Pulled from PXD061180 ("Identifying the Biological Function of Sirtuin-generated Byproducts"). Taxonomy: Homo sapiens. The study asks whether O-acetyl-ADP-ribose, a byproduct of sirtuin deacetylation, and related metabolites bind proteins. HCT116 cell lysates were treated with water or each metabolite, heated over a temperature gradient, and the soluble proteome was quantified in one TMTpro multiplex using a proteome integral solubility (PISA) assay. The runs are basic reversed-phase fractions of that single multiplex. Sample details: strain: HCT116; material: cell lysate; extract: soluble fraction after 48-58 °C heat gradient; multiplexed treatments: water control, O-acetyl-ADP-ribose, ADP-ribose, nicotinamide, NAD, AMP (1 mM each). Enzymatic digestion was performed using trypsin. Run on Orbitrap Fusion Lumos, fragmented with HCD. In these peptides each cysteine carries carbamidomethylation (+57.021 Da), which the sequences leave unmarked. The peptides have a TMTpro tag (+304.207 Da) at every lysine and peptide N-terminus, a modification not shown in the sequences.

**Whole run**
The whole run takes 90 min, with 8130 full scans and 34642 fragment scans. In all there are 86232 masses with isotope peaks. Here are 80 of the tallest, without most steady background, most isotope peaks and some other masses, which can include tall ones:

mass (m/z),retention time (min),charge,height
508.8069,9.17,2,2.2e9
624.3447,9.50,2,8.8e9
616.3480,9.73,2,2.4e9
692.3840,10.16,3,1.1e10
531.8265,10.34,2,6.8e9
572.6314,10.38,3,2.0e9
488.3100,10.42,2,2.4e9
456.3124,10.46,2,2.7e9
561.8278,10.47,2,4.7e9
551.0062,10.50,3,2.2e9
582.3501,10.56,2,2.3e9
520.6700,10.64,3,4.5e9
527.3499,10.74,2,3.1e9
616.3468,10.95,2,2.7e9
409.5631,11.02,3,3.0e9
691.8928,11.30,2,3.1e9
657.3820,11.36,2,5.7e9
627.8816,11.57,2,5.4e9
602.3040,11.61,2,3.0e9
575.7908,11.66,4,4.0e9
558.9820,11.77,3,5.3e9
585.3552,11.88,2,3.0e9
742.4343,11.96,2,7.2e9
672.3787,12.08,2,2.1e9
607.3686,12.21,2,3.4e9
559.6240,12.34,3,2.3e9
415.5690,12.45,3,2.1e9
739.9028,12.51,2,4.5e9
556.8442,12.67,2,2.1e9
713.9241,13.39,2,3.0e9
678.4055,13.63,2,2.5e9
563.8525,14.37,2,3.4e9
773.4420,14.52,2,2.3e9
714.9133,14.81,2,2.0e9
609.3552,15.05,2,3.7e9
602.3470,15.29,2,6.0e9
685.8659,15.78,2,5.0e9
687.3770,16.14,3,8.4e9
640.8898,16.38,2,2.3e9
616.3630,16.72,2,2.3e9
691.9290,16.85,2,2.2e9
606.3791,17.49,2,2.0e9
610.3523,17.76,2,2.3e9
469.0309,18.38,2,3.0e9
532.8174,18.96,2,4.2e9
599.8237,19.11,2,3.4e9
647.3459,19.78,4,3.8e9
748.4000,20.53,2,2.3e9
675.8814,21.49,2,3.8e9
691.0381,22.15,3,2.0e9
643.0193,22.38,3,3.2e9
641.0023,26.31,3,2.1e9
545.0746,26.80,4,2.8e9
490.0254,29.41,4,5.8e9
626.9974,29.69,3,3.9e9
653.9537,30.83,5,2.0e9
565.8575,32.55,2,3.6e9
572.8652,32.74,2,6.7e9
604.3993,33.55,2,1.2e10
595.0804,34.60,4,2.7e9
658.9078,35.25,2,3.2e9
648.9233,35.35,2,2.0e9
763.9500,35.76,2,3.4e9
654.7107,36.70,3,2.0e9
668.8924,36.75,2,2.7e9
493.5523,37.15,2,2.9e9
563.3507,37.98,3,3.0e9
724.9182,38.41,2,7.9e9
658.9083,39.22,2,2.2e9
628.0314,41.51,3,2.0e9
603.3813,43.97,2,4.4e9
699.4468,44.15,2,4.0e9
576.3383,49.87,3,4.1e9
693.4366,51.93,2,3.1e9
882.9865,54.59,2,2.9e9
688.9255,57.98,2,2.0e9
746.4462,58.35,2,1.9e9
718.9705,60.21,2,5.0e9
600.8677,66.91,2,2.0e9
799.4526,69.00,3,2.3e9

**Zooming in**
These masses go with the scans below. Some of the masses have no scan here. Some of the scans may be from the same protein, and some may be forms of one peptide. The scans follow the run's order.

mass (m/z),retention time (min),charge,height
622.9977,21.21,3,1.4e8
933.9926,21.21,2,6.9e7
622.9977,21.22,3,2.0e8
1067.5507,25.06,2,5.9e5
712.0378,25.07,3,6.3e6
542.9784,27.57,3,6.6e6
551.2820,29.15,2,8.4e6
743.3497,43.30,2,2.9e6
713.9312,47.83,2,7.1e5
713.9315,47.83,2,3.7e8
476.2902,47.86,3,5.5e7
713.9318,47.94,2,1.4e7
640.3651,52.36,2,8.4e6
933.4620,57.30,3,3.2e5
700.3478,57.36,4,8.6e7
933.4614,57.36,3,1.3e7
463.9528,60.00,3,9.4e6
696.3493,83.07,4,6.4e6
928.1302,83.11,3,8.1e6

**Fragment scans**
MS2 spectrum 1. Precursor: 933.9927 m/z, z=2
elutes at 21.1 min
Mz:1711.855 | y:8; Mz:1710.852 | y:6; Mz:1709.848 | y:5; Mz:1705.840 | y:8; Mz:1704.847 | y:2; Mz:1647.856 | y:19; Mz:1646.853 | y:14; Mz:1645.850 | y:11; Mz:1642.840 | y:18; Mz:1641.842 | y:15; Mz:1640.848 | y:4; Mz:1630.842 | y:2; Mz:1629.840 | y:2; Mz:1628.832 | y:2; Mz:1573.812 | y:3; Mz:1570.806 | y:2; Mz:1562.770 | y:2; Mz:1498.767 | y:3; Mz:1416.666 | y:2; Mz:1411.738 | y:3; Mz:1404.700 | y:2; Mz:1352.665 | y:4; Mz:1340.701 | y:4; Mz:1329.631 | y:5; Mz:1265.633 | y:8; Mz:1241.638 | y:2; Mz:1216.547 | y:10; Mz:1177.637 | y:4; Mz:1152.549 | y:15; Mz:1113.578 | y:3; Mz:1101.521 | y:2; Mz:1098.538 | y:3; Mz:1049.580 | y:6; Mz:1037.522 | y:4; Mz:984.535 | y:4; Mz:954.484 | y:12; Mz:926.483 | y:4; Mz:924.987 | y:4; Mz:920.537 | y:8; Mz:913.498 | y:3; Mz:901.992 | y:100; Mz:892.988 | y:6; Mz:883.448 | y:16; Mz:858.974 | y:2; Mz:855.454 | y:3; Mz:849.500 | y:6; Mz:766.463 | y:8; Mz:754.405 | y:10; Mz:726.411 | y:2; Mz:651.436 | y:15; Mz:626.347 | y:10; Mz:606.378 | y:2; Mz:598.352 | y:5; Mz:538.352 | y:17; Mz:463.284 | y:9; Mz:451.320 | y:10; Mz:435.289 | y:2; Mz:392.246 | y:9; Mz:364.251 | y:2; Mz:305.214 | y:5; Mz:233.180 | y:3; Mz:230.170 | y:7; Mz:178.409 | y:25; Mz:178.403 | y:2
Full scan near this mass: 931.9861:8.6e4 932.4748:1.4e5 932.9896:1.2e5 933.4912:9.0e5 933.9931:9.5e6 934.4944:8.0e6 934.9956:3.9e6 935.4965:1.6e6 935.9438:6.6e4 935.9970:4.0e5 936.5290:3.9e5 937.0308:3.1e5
Top candidate: SAYQEAM[+15.9949]DISK
Reliability: almost certain, 99%
Runners-up: none
Explained peaks: 451.32 y1; 538.35 y2; 651.44 y3; 766.46 y4; 913.50 y5; 984.54 y6; 1113.58 y7; 1241.64 y8; 1404.70 y9; 392.25 b1; 463.28 b2; 626.35 b3; 754.41 b4; 883.45 b5; 954.48 b6; 1101.52 b7; 1216.55 b8; 1329.63 b9; 1416.67 b10; 849.50 y5-CH4SO; 920.54 y6-CH4SO; 1049.58 y7-CH4SO; 1177.64 y8-CH4SO; 1340.70 y9-CH4SO; 1411.74 y10-CH4SO; 1037.52 b7-CH4SO; 1152.55 b8-CH4SO; 1265.63 b9-CH4SO; 1352.67 b10-CH4SO; 364.25 a1; 435.29 a2; 598.35 a3; 726.41 a4; 855.45 a5; 901.99 p-CH4SO++; 924.99 p-H2O++; 305.21 whole tag

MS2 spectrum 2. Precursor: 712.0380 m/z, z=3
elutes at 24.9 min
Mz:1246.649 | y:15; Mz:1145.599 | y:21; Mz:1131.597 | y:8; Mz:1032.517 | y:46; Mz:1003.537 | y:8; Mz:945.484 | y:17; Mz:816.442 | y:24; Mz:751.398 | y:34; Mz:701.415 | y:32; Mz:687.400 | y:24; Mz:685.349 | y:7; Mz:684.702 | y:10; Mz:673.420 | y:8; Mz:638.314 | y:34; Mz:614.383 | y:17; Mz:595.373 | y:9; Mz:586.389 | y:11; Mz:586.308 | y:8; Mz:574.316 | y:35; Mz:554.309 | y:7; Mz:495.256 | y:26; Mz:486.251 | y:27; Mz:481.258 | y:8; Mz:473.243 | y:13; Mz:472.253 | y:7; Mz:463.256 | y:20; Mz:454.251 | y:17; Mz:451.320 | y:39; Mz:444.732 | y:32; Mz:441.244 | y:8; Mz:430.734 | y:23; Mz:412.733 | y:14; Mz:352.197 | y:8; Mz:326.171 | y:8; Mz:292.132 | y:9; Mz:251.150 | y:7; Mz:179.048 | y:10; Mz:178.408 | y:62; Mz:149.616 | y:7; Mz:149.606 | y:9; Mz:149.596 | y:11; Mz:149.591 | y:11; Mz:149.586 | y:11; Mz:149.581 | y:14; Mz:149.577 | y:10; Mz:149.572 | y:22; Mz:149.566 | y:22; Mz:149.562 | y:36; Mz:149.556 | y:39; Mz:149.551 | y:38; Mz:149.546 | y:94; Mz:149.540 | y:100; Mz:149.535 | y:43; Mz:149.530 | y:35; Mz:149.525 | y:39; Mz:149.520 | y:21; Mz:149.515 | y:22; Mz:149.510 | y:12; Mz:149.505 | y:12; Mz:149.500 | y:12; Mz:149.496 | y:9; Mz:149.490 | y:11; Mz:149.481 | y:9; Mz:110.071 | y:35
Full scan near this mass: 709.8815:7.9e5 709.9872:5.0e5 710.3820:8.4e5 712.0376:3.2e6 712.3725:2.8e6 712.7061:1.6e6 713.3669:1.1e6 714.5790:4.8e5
Top candidate: M[+15.9949]ADLHTLSEDSYK
Reliability: almost certain, 99%
Runners-up: none
Explained peaks: 451.32 y1; 614.38 y2; 701.42 y3; 816.44 y4; 945.48 y5; 473.24 y5++; 1032.52 y6; 1145.60 y7; 1246.65 y8; 638.31 b3; 751.40 b4; 444.73 b5++; 495.26 b6++; 574.32 b3-CH4SO; 687.40 b4-CH4SO; 486.25 b6-H2O++; 586.31 b8-H2O++; 352.20 int. LHT; 110.07 imm. H

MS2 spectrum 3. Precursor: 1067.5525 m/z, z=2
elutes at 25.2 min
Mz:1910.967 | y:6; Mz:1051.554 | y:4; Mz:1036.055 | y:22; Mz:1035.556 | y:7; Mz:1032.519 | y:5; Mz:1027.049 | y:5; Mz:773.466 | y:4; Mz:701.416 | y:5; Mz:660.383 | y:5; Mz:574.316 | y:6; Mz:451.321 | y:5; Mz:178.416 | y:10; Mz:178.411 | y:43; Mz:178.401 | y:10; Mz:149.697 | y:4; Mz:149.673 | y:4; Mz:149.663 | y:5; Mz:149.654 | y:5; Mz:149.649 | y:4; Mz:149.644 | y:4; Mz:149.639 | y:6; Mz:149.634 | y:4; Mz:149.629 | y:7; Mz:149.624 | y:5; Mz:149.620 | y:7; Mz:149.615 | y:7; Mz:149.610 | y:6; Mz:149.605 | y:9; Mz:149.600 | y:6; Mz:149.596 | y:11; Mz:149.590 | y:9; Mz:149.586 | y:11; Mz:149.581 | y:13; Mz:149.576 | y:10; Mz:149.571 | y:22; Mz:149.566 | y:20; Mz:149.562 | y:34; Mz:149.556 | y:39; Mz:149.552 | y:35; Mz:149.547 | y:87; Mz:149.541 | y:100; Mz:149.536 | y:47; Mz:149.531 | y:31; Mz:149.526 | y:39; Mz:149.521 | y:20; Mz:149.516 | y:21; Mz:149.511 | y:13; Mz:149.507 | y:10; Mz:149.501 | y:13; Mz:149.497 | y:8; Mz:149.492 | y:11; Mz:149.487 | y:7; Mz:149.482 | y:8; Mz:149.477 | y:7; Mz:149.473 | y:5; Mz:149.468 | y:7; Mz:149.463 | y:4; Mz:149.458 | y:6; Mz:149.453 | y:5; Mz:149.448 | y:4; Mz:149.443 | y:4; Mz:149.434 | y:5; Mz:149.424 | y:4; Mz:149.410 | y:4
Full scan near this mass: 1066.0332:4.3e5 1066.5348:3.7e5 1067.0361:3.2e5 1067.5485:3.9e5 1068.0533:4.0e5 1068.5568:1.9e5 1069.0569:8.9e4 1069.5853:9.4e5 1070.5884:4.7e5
Top candidate: M[+15.9949]ADLHTLSEDSYK
Reliability: less likely, 25%
Runners-up: none
Explained peaks: 451.32 y1; 701.42 y3; 1032.52 y6; 574.32 b3-CH4SO; 1035.56 p-CH4SO++

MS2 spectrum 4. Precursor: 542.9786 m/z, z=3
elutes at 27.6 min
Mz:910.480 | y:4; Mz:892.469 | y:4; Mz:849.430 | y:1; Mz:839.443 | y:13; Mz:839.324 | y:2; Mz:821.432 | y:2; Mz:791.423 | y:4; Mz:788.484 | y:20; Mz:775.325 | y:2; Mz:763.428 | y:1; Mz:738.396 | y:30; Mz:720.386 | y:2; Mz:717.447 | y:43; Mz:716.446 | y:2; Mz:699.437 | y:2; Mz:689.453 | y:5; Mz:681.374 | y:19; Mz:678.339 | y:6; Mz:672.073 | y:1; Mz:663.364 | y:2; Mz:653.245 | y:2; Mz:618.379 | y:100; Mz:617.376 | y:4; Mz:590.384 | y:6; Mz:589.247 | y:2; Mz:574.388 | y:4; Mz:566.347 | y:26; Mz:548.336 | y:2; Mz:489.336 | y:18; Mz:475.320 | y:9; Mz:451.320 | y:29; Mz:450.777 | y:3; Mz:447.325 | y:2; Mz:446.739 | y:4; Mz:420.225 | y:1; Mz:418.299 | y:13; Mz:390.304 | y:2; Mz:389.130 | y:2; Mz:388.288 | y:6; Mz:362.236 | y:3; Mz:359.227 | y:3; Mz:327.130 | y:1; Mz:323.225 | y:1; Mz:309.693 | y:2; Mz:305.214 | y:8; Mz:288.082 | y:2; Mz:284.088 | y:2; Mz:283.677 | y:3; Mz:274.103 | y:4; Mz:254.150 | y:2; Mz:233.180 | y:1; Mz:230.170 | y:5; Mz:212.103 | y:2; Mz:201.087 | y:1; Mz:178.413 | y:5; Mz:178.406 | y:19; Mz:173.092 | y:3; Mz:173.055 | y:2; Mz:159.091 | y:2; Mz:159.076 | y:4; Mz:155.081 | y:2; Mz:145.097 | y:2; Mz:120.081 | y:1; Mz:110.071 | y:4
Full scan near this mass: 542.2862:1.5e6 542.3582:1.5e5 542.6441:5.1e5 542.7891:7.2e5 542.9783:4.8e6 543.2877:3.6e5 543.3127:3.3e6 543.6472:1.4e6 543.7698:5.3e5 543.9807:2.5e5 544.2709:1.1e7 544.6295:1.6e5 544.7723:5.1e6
Top candidate: LAEVATGDDK
Reliability: almost certain, 99%
Runners-up: none
Explained peaks: 451.32 y1; 566.35 y2; 283.68 y2++; 681.37 y3; 738.40 y4; 839.44 y5; 420.23 y5++; 910.48 y6; 418.30 b1; 489.34 b2; 618.38 b3; 717.45 b4; 788.48 b5; 548.34 y2-H2O; 663.36 y3-H2O; 720.39 y4-H2O; 821.43 y5-H2O; 892.47 y6-H2O; 446.74 y6-H2O++; 699.44 b4-H2O; 390.30 a1; 590.38 a3; 689.45 a4; 145.10 int. AT-CO; 155.08 int. AT-H2O; 159.08 int. TG; 173.06 int. GD; 173.09 int. AT; 201.09 int. AE; 274.10 int. TGD; 288.08 int. GDD; 389.13 int. TGDD; 305.21 whole tag

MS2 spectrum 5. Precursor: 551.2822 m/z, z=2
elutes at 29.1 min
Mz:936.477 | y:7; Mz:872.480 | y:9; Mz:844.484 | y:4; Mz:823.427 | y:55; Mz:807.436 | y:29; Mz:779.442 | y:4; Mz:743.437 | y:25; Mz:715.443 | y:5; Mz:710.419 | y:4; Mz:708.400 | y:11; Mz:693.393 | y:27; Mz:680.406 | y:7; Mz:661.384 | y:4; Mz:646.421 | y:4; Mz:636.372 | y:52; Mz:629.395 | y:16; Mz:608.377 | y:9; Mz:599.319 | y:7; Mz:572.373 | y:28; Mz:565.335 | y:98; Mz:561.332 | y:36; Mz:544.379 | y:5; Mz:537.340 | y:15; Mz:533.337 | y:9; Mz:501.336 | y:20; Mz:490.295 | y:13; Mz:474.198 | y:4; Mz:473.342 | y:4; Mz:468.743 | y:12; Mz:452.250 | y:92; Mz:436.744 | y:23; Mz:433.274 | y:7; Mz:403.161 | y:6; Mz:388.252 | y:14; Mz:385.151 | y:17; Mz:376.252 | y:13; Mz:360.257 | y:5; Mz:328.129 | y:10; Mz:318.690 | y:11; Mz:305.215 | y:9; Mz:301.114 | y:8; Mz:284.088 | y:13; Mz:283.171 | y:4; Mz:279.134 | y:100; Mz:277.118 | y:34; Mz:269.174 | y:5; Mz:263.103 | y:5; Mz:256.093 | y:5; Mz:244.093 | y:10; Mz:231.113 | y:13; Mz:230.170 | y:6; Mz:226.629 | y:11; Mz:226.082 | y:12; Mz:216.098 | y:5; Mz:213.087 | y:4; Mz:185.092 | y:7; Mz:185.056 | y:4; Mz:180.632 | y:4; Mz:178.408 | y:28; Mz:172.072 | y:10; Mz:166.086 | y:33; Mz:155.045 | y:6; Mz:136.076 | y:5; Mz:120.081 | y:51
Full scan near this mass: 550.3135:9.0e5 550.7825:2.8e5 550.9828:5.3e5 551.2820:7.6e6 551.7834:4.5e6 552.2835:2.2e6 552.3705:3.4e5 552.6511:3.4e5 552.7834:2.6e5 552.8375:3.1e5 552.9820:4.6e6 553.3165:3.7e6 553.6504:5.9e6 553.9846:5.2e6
Top candidate: M[+15.9949]LAGNEF
Reliability: almost certain, 99%
Runners-up: none
Explained peaks: 166.09 y1; 452.25 b1; 565.34 b2; 636.37 b3; 693.39 b4; 807.44 b5; 936.48 b6; 277.12 y2-H2O; 501.34 b2-CH4SO; 572.37 b3-CH4SO; 629.40 b4-CH4SO; 743.44 b5-CH4SO; 872.48 b6-CH4SO; 537.34 a2; 608.38 a3; 779.44 a5; 172.07 int. GN; 216.10 int. NE-CO; 226.08 int. NE-H2O; 244.09 int. NE; 301.11 int. GNE; 120.08 imm. F; 305.22 whole tag

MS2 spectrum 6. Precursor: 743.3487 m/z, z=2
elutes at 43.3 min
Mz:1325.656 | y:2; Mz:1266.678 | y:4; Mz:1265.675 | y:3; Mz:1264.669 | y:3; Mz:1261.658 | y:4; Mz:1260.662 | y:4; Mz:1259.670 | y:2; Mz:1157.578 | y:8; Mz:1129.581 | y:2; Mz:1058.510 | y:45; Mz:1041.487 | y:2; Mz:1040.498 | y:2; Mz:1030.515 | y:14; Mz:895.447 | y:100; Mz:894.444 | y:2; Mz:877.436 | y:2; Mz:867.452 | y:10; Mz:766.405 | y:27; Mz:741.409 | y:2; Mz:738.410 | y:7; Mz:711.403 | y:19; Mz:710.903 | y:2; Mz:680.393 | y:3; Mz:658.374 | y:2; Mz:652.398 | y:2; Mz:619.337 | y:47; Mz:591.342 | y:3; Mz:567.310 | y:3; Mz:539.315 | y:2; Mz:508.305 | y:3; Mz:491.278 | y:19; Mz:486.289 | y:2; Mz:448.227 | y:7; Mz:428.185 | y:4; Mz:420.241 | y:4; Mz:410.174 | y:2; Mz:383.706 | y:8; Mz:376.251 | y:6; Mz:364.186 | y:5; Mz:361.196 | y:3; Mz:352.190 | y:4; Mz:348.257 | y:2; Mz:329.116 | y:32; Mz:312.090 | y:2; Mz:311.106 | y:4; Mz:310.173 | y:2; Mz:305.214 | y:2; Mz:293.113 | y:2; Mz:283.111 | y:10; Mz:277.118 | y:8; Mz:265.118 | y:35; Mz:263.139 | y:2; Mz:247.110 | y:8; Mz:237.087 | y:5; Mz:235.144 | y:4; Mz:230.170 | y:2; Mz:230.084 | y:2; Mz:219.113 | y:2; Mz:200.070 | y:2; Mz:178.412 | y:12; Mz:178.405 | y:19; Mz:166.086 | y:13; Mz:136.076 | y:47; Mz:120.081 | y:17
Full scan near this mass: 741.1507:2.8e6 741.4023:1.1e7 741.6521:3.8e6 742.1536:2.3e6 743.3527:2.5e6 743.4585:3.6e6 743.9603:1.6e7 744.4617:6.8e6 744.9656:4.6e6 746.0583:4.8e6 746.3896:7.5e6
Top candidate: ADQFEYVM[+15.9949]Y
Reliability: almost certain, 99%
Runners-up: none
Explained peaks: 329.12 y2; 428.19 y3; 376.25 b1; 491.28 b2; 619.34 b3; 766.41 b4; 895.45 b5; 1058.51 b6; 1157.58 b7; 265.12 y2-CH4SO; 311.11 y2-H2O; 364.19 y3-CH4SO; 410.17 y3-H2O; 877.44 b5-H2O; 1040.50 b6-H2O; 1041.49 b6-NH3; 348.26 a1; 591.34 a3; 738.41 a4; 867.45 a5; 1030.52 a6; 1129.58 a7; 235.14 int. YV-CO; 247.11 int. VM[+15.9949]; 263.14 int. YV; 277.12 int. FE; 293.11 int. EY; 120.08 imm. F; 136.08 imm. Y; 305.21 whole tag

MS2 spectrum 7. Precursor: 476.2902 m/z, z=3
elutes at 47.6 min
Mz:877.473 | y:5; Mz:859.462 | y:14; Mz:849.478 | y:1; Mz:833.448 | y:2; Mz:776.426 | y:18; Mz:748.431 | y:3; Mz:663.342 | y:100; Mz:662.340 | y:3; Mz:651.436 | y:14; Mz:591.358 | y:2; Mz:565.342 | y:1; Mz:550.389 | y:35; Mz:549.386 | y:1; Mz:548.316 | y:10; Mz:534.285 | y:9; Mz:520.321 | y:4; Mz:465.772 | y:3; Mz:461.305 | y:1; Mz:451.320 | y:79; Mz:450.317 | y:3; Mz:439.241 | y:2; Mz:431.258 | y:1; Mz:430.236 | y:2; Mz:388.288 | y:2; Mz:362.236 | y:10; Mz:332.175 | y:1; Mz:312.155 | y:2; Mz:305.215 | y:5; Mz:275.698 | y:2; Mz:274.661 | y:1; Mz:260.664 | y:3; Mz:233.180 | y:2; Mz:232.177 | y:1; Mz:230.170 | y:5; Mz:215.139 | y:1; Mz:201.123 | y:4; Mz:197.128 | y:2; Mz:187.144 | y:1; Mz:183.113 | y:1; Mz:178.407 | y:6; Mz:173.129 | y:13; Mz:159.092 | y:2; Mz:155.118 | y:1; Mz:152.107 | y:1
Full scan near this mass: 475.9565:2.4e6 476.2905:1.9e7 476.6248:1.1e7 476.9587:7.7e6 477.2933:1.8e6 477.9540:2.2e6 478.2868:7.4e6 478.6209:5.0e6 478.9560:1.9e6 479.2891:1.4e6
Top candidate: GWDLTVK
Reliability: almost certain, 99%
Runners-up: none
Explained peaks: 451.32 y1; 550.39 y2; 275.70 y2++; 651.44 y3; 362.24 b1; 548.32 b2; 663.34 b3; 776.43 b4; 877.47 b5; 859.46 b5-H2O; 520.32 a2; 748.43 a4; 849.48 a5; 173.13 int. TV-CO; 183.11 int. TV-H2O; 187.14 int. LT-CO; 197.13 int. LT-H2O; 201.12 int. TV; 215.14 int. LT; 159.09 imm. W; 305.22 whole tag

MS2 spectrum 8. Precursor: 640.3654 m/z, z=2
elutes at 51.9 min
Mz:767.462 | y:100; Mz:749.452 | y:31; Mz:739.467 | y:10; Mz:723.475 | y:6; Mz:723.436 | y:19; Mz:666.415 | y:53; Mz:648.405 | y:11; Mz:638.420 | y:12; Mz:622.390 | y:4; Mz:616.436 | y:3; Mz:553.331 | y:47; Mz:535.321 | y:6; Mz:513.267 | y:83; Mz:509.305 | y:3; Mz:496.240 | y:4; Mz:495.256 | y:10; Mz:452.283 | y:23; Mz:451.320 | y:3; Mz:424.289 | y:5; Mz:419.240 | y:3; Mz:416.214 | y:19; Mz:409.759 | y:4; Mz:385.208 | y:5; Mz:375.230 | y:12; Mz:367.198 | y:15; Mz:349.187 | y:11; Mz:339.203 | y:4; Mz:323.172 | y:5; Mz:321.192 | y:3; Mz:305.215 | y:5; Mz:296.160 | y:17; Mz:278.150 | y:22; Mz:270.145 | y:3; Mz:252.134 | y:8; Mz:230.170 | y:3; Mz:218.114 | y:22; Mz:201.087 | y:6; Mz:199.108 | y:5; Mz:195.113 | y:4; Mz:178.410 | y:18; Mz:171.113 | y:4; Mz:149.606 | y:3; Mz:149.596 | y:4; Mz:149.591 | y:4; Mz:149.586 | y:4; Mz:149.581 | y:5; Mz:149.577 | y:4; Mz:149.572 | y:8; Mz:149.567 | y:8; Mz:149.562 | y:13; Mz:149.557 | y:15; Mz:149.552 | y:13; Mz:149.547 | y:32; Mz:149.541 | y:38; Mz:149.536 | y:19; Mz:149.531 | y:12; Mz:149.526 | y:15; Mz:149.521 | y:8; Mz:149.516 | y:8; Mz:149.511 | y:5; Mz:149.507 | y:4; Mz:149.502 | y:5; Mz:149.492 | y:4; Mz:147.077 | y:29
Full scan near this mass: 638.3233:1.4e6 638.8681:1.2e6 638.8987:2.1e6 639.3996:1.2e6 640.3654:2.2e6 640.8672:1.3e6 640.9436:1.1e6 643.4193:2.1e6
Top candidate: FTITPPTAQ
Reliability: almost certain, 99%
Runners-up: none
Explained peaks: 147.08 y1; 218.11 y2; 416.21 y4; 513.27 y5; 452.28 b1; 553.33 b2; 666.42 b3; 767.46 b4; 201.09 y2-NH3; 495.26 y5-H2O; 496.24 y5-NH3; 535.32 b2-H2O; 648.41 b3-H2O; 749.45 b4-H2O; 424.29 a1; 638.42 a3; 739.47 a4; 171.11 int. TP-CO; 195.11 int. PP; 199.11 int. TP; 252.13 int. PTA-H2O; 270.15 int. PTA; 278.15 int. TPP-H2O; 296.16 int. TPP; 367.20 int. PPTA; 305.22 whole tag

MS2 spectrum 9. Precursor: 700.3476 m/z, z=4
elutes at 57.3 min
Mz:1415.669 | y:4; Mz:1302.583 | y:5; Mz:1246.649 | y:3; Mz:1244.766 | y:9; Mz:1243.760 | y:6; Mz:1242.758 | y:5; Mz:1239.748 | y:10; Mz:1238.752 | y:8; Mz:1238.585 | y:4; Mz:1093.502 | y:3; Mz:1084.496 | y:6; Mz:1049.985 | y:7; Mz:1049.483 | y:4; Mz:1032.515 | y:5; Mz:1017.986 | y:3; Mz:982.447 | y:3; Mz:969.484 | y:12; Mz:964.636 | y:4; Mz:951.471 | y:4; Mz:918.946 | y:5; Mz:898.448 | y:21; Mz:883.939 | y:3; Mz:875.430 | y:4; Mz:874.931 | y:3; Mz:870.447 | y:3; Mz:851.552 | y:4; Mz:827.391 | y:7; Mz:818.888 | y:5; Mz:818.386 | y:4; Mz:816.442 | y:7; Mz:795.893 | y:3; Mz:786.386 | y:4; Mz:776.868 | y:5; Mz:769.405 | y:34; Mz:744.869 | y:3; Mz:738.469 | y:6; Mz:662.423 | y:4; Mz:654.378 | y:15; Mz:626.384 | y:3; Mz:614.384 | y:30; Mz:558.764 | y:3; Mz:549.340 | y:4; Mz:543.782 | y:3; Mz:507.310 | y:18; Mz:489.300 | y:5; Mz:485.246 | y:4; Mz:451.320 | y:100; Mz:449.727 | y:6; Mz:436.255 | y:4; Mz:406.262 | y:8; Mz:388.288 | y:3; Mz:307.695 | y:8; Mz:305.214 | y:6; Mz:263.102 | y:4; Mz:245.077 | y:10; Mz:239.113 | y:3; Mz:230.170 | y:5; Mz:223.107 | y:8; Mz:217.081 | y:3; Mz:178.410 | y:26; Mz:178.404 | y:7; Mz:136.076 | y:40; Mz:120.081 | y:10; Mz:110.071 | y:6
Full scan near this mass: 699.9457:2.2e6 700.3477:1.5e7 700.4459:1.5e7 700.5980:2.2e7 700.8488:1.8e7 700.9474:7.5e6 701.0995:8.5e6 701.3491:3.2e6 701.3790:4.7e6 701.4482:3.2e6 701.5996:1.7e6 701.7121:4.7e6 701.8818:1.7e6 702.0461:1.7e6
Relative to scan 2, this peptide measures about 664.27 Da heavier. The peaks in common include that scan's y1, y2, y4, y6 and y8. Shifted by that mass, divided by the ion's charge: that scan's b3 to 1302.58 (b9 here), b4 to 1415.67 (b10 here), b5++ to 776.87 (b11++ here), b6++ to 827.39 (b12++ here).
Top candidate: TTFDEAM[+15.9949]ADLHTLSEDSYK
Reliability: almost certain, 99%
Runners-up: none
Explained peaks: 451.32 y1; 614.38 y2; 307.70 y2++; 816.44 y4; 1032.52 y6; 1246.65 y8; 406.26 b1; 507.31 b2; 654.38 b3; 769.41 b4; 898.45 b5; 969.48 b6; 1302.58 b9; 1415.67 b10; 776.87 b11++; 827.39 b12++; 883.94 b13++; 1049.48 b16++; 489.30 b2-H2O; 951.47 b6-H2O; 1238.59 b9-CH4SO; 818.39 b12-H2O++; 874.93 b13-H2O++; 626.38 a3; 870.45 a5; 217.08 int. SE; 239.11 int. HT; 245.08 int. DE; 263.10 int. FD; 110.07 imm. H; 120.08 imm. F; 136.08 imm. Y; 305.21 whole tag; 818.89 b12-H2O++ 13C; 875.43 b13-H2O++ 13C; 1049.99 b16++ 13C
Probably co-isolated: MLISSIK, 2+, precursor 700.45. Ions: 549.34 b2; 662.42 b3; 738.47 y4; 851.55 y5; 964.64 y6

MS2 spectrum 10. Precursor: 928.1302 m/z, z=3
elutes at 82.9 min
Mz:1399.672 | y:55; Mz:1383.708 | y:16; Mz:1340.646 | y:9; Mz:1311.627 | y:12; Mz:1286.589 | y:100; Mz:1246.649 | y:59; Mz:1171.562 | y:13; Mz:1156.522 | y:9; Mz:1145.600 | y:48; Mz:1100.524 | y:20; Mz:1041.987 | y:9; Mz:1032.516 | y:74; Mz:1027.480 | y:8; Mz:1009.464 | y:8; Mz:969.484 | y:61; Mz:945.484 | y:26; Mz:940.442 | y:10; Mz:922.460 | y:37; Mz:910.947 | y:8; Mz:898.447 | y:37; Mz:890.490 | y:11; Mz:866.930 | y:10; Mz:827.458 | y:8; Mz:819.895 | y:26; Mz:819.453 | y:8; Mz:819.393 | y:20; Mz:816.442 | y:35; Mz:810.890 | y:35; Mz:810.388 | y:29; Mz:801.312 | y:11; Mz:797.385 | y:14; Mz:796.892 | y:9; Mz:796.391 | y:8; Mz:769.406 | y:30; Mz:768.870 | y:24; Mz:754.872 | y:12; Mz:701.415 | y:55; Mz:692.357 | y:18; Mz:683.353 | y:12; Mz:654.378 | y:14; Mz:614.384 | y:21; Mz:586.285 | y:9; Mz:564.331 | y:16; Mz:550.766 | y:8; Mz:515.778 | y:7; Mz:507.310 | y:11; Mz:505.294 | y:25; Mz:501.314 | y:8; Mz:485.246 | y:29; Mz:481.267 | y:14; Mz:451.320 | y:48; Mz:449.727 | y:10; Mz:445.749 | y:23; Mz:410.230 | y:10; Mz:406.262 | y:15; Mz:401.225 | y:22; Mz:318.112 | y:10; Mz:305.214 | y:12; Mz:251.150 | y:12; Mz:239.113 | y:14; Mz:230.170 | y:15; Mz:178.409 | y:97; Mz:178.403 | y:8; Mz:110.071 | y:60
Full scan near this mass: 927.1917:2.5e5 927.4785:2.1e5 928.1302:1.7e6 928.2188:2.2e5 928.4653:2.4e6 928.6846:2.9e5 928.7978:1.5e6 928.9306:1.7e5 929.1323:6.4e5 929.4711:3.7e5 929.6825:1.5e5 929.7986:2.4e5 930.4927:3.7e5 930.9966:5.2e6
Compared with scan 9, this peptide measures about 15.99 Da lighter. Shared peaks include that scan's b4, b5, b6, y1, y2, y4, y6 and y8. Shifted by that mass, divided by the ion's charge: that scan's b9 to 1286.59, b10 to 1399.67, b11++ to 768.87, b12++ to 819.39.
Top candidate: TTFDEAMADLHTLSEDSYK
Reliability: almost certain, 99%
Runners-up: none
Explained peaks: 451.32 y1; 614.38 y2; 701.42 y3; 816.44 y4; 945.48 y5; 1032.52 y6; 1145.60 y7; 1246.65 y8; 1383.71 y9; 692.36 y9++; 406.26 b1; 507.31 b2; 654.38 b3; 769.41 b4; 898.45 b5; 969.48 b6; 1100.52 b7; 1171.56 b8; 1286.59 b9; 1399.67 b10; 768.87 b11++; 819.39 b12++; 683.35 y9-H2O++; 810.39 b12-H2O++; 866.93 b13-H2O++; 922.46 p-NH3+++; 239.11 int. HT; 251.15 int. LH; 318.11 int. MAD; 110.07 imm. H; 305.21 whole tag; 810.89 b12-H2O++ 13C; 819.90 b12++ 13C

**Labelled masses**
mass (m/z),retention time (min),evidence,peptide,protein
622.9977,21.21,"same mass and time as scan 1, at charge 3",SAYQEAM[+15.9949]DISK,SFN
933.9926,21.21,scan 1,SAYQEAM[+15.9949]DISK,SFN
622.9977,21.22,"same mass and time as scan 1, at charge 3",SAYQEAM[+15.9949]DISK,SFN
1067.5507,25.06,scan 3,M[+15.9949]ADLHTLSEDSYK (only a guess),"SFN, if the peptide is right"
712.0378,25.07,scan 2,M[+15.9949]ADLHTLSEDSYK,SFN
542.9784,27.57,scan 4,LAEVATGDDK,SFN
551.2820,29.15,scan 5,M[+15.9949]LAGNEF,ISG15
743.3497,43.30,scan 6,ADQFEYVM[+15.9949]Y,POLR2H
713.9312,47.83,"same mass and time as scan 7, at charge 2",GWDLTVK,ISG15
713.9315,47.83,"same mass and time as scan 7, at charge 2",GWDLTVK,ISG15
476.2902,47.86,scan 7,GWDLTVK,ISG15
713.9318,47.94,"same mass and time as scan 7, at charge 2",GWDLTVK,ISG15
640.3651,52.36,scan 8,FTITPPTAQ,CAPZA1
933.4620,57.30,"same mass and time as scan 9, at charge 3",TTFDEAM[+15.9949]ADLHTLSEDSYK,SFN
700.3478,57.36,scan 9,TTFDEAM[+15.9949]ADLHTLSEDSYK,SFN
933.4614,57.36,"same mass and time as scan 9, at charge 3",TTFDEAM[+15.9949]ADLHTLSEDSYK,SFN
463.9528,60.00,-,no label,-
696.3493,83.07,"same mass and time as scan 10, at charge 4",TTFDEAMADLHTLSEDSYK,SFN
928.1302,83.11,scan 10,TTFDEAMADLHTLSEDSYK,SFN

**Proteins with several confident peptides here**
- Scans 1, 2, 4, 9 and 10: 4 peptides of 14-3-3 protein sigma (SFN, P31947). These scans cover residues 131-140, 149-159 and 196-214 of its 248 residues. Scan 3 may belong here too.
- Scans 5 and 7: 2 peptides of Ubiquitin-like protein ISG15 (ISG15, P05161). These scans cover residues 2-15 of its 165 residues.